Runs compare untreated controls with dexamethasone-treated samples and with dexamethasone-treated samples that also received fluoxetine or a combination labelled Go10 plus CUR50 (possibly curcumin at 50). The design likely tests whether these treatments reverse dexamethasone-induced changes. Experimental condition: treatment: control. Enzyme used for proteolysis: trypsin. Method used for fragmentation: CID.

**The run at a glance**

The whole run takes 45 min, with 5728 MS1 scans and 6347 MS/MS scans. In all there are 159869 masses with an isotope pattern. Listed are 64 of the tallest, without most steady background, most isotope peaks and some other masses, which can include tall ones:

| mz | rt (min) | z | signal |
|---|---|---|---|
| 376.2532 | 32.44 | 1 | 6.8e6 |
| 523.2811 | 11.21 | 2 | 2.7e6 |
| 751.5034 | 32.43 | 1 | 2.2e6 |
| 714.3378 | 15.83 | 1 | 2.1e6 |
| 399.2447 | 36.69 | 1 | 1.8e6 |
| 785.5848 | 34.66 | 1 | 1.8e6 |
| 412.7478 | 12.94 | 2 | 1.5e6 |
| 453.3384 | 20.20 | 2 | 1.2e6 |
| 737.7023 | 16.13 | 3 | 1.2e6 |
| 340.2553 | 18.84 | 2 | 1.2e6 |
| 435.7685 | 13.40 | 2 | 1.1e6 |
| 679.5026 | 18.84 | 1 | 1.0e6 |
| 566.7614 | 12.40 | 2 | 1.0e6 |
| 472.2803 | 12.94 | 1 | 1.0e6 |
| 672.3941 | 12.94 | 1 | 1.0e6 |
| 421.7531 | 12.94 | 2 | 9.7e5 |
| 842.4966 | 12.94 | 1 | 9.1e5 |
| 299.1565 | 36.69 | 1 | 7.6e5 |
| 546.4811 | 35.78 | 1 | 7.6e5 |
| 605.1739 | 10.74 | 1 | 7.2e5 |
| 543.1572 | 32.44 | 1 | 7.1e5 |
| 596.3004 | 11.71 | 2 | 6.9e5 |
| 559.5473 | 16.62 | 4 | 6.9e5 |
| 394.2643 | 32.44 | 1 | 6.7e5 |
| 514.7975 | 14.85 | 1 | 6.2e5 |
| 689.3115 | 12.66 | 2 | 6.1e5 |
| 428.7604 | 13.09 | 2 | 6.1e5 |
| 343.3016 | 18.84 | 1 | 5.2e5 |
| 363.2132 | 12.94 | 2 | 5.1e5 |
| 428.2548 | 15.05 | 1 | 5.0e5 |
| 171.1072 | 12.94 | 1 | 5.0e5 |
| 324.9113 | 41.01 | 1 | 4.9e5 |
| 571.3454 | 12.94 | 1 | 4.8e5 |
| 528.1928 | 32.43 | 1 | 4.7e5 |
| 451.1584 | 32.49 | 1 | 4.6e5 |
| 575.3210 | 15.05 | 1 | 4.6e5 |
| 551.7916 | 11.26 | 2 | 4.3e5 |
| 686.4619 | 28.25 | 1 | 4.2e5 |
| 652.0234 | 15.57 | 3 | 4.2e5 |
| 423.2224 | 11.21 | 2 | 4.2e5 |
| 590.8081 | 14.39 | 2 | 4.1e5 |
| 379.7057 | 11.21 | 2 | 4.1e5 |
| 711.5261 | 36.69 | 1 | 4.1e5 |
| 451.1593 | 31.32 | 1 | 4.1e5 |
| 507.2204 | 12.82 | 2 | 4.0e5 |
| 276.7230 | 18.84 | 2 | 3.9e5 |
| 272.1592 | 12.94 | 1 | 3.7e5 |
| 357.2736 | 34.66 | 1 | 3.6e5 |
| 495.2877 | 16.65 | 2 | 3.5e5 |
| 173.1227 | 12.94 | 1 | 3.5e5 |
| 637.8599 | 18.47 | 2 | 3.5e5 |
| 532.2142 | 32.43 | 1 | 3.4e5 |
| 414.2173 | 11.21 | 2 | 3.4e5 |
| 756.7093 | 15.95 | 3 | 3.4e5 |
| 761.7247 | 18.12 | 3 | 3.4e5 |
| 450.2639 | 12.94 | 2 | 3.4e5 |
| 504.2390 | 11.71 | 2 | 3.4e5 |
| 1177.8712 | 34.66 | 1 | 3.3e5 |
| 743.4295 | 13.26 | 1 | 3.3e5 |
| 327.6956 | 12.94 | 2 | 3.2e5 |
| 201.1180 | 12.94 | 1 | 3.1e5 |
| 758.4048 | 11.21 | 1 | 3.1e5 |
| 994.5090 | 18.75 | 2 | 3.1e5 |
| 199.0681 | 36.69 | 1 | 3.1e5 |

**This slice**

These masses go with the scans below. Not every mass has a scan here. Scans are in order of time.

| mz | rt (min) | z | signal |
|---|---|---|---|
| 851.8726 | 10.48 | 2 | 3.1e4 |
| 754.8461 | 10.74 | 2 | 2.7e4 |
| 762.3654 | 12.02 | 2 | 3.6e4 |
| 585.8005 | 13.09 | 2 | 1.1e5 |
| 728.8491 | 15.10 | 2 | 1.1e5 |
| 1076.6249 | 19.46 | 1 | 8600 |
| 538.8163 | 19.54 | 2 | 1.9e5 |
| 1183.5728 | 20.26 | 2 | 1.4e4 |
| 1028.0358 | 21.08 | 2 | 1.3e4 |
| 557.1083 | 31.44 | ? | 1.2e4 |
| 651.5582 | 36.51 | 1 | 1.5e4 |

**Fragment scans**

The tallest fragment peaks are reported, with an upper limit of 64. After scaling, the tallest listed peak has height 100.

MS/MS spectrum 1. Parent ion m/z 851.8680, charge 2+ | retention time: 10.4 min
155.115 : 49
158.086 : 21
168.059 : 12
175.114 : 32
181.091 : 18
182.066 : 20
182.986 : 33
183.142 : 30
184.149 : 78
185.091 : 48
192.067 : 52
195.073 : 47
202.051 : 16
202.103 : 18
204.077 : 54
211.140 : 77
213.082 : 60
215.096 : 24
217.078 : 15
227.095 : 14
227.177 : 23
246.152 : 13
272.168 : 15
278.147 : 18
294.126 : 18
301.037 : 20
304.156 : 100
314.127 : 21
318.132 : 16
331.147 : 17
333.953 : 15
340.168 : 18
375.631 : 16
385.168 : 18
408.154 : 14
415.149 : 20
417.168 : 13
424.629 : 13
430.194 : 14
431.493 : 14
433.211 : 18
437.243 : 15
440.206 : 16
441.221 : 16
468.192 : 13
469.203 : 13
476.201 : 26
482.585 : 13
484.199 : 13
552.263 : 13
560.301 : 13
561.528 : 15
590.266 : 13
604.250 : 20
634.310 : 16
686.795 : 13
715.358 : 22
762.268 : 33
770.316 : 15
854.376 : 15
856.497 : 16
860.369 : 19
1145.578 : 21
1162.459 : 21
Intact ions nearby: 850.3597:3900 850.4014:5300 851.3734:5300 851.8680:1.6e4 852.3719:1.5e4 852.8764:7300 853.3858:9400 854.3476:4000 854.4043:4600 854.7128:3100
Candidate: ETTPLEGDQQQGDER
Probability: 90%
Fragment annotation: 158.086 = y1-17, 175.114 = y1, 213.082 = b2-18, 304.156 = y2, 314.127 = b3-18, 476.201 = y4, 604.250 = y5, 860.369 = y7

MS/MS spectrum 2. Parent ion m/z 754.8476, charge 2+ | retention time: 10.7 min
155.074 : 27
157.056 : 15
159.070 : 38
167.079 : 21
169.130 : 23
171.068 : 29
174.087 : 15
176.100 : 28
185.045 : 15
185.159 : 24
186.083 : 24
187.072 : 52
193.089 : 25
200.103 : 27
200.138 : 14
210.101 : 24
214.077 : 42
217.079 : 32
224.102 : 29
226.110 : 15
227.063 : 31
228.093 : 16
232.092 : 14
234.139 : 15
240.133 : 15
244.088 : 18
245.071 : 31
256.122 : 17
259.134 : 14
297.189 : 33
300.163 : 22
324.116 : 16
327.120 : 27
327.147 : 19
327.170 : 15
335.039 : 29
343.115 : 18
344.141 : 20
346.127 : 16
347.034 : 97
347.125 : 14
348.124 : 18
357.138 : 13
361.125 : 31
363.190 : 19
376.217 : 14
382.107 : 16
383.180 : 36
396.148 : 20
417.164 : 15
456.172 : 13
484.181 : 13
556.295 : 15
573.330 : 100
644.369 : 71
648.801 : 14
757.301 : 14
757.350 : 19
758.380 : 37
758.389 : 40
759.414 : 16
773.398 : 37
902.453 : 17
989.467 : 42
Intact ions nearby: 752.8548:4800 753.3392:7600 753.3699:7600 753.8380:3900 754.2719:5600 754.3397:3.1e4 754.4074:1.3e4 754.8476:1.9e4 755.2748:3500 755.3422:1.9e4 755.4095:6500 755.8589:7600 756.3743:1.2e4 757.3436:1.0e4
Candidate: SSGEGTSEEAPLSTR isolated at M+1
Probability: 99%
Fragment annotation: 157.056 = b2-18, 214.077 = b3-18, 232.092 = b3, 244.088 = int GEG, 259.134 = y2-17, 343.115 = b4-18, 361.125 = b4, 363.190 = y3, 556.295 = y5-17, 573.330 = y5, 644.369 = y6, 773.398 = y7, 902.453 = y8, 989.467 = y9

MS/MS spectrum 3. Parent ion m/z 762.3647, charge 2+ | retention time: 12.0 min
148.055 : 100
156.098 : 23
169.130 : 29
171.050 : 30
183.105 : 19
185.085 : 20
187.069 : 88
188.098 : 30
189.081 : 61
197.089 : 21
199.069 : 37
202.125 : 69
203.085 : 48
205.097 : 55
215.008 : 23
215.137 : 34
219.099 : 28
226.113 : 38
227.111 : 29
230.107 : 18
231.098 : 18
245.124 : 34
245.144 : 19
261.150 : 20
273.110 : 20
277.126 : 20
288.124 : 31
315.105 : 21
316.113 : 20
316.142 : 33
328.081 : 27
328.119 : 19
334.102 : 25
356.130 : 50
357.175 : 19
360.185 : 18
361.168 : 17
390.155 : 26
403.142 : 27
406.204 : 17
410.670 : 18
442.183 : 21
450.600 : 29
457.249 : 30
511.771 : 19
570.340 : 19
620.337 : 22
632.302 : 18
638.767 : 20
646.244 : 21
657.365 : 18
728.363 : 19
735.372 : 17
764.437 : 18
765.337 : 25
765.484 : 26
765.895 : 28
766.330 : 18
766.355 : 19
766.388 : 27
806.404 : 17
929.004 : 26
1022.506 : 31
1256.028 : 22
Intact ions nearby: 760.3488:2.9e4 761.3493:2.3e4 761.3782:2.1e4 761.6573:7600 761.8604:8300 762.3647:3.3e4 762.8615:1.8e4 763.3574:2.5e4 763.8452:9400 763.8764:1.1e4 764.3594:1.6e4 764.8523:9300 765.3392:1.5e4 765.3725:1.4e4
Candidate: EESGVPGPNSLPANR
Probability: 90%
Fragment annotation: 231.098 = a2, 328.119 = b3-18, 403.142 = b4, 457.249 = y4, 511.771 = y10^2, 570.340 = y5, 657.365 = y6, 1022.506 = y10

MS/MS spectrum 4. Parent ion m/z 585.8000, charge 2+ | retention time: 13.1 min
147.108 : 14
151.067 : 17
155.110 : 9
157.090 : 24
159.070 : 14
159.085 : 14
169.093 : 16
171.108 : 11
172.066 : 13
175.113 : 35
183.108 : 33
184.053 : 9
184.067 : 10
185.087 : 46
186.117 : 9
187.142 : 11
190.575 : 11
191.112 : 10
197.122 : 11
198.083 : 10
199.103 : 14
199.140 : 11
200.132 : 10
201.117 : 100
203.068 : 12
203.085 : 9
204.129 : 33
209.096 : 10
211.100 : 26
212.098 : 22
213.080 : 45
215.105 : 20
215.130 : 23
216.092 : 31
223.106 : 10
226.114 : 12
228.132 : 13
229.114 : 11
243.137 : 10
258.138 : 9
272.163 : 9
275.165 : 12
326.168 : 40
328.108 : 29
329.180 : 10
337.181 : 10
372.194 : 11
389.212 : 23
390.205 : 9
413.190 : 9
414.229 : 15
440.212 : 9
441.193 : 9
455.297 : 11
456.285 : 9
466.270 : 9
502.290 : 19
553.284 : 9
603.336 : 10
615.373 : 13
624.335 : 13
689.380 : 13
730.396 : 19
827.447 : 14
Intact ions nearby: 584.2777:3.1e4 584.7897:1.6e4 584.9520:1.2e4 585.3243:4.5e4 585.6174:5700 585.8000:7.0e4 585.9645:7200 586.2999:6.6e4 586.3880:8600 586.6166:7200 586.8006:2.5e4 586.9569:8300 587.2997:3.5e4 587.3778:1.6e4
Candidate: EVDPDIINAGK
Probability: 50%
Close rivals: EVDPDLINAGK (50%)
These differ only by I and L, which have the same mass.
Fragment annotation under the best match: 147.108 = y1, 186.117 = y2-18, 201.117 = a2, 204.129 = y2, 211.100 = b2-18, 229.114 = b2, 243.137 = y5-17^2, 258.138 = y3-17, 275.165 = y3, 326.168 = int PDI, 328.108 = int DPD, 372.194 = y4-17, 389.212 = y4, 413.190 = a4, 414.229 = y8^2, 441.193 = b4, 502.290 = y5, 553.284 = int PDIIN, 615.373 = y6, 730.396 = y7, 827.447 = y8

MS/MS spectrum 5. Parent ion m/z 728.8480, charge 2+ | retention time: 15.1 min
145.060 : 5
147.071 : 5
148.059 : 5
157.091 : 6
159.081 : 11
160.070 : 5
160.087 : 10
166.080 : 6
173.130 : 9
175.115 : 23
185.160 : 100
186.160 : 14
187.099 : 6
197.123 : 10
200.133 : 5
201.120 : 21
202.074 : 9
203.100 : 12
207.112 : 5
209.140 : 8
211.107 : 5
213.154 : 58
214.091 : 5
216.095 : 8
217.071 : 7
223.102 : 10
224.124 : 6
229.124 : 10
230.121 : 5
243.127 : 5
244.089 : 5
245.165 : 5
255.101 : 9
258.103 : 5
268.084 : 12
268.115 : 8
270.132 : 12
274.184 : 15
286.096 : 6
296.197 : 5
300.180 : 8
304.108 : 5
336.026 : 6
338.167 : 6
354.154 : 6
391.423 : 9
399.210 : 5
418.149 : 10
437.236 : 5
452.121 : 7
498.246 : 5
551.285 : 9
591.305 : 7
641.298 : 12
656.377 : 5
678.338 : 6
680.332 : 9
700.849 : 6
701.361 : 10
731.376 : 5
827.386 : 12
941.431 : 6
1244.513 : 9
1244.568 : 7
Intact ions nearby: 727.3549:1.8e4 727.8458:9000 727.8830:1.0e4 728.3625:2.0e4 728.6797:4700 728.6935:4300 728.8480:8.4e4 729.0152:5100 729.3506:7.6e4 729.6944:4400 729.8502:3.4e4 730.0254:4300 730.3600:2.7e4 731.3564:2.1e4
Candidate: LVSSENFENYVR
Probability: 99%
Fragment annotation: 175.115 = y1, 185.160 = a2, 186.160 = a2 isotope, 213.154 = b2, 274.184 = y2, 286.096 = int SSE-18, 300.180 = b3, 304.108 = int SSE, 418.149 = int SSEN, 437.236 = y3, 498.246 = b5-18, 551.285 = y4, 680.332 = y5, 827.386 = y6, 941.431 = y7, 1244.568 = y10

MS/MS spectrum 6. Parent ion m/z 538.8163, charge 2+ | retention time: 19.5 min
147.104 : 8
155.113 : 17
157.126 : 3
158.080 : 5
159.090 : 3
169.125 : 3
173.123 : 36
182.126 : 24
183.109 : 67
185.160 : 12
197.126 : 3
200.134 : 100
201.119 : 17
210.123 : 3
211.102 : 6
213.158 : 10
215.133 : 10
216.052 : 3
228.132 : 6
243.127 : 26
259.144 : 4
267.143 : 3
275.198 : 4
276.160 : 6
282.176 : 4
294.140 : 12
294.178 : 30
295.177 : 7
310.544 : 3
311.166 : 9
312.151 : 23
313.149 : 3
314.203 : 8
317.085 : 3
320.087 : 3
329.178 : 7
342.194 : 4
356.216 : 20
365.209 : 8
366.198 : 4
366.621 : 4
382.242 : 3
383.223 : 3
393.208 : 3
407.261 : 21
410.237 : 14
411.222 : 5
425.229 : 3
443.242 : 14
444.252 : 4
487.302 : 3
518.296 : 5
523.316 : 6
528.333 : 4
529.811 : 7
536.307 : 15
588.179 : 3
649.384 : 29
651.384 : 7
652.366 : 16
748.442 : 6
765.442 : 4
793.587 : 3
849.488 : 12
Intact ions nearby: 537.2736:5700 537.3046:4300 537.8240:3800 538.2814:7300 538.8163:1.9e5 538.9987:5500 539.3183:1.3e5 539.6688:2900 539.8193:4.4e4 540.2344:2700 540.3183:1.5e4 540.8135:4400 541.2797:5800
Candidate: QVTVLELFK
Probability: 99%
Fragment annotation: 173.123 = int VT-28, 183.109 = int VT-18, 185.160 = int VL-28, 200.134 = a2, 201.119 = int VT, 210.123 = b2-18, 213.158 = int VL, 215.133 = int LE-28, 228.132 = b2, 243.127 = int LE, 294.178 = y2, 295.177 = y2 isotope, 311.166 = b3-18, 312.151 = b3-17, 313.149 = b3-17 isotope, 314.203 = int TVL, 329.178 = b3, 342.194 = int VLE, 356.216 = int LEL, 407.261 = y3, 410.237 = b4-18, 411.222 = b4-17, 443.242 = int TVLE, 444.252 = int TVLE isotope, 518.296 = y4-18, 523.316 = b5-18, 529.811 = p-18^2, 536.307 = y4, 649.384 = y5, 765.442 = b7-18

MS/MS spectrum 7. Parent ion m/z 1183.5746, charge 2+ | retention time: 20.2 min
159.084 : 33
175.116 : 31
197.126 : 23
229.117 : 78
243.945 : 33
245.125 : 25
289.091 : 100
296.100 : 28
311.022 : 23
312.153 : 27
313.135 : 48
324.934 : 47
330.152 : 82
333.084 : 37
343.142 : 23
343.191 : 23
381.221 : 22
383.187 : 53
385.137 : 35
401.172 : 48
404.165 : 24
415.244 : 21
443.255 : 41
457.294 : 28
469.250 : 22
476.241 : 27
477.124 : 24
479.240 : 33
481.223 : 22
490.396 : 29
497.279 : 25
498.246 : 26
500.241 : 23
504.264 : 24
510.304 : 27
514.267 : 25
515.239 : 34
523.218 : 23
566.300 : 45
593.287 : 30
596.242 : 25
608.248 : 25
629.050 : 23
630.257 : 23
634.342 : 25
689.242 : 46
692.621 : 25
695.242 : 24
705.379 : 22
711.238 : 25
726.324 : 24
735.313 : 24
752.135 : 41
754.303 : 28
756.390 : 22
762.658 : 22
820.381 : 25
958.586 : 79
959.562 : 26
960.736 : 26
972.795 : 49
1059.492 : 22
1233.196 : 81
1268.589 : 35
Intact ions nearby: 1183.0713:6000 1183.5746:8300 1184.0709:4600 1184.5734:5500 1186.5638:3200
Candidate: IDITANDIQ(deam)LANPEQYPFFR
Probability: 40%
Close rivals: IDITAN(deam)DIQLANPEQYPFFR (35%)
The site of the modification is ambiguous.
Fragment annotation under the best match: 175.116 = y1, 229.117 = b2, 415.244 = a4, 443.255 = b4, 469.250 = y3, 514.267 = b5, 566.300 = y4, 726.324 = b7-17, 1268.589 = y10

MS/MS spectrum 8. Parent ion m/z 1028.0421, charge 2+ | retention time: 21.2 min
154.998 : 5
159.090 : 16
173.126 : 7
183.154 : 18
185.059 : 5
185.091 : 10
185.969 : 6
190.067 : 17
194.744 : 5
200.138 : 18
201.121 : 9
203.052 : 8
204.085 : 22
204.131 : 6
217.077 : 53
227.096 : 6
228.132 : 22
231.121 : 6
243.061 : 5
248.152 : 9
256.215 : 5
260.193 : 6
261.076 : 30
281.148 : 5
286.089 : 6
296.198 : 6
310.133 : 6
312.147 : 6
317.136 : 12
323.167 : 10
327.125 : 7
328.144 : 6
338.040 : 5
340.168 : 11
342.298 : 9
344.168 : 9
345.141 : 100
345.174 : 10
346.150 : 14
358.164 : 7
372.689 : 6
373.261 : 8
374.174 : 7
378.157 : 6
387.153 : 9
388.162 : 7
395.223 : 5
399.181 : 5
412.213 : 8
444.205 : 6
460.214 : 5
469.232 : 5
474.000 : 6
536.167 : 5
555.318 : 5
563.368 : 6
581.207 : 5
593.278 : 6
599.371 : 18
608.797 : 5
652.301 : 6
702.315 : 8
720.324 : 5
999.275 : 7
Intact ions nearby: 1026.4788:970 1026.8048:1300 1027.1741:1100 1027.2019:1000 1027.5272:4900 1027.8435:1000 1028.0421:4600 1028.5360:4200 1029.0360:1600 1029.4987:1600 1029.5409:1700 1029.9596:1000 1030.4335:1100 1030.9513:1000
Candidate: SEQVPLSNWAELTPELLK isolated at M+1
Probability: 65%
Fragment annotation: 159.090 = imm W, 217.077 = b2, 260.193 = y2, 310.133 = int TPE-18, 317.136 = a3, 327.125 = b3-18, 328.144 = int TPE, 345.141 = b3, 346.150 = b3 isotope, 388.162 = int SNW, 412.213 = int PLSN, 444.205 = b4, 599.371 = y5

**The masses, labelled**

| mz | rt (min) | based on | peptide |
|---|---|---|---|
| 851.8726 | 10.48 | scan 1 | ETTPLEGDQQQGDER |
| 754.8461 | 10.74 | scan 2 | SSGEGTSEEAPLSTR isolated at M+1 |
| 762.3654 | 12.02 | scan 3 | EESGVPGPNSLPANR |
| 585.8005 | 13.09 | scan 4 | EVDPDIINAGK (I or L uncertain) |
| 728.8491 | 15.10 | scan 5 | LVSSENFENYVR |
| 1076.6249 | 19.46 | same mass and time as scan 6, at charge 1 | QVTVLELFK |
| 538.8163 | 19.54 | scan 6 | QVTVLELFK |
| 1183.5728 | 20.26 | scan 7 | IDITANDIQ(deam)LANPEQYPFFR (only a guess) |
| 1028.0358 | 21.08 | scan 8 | SEQVPLSNWAELTPELLK isolated at M+1 (uncertain) |
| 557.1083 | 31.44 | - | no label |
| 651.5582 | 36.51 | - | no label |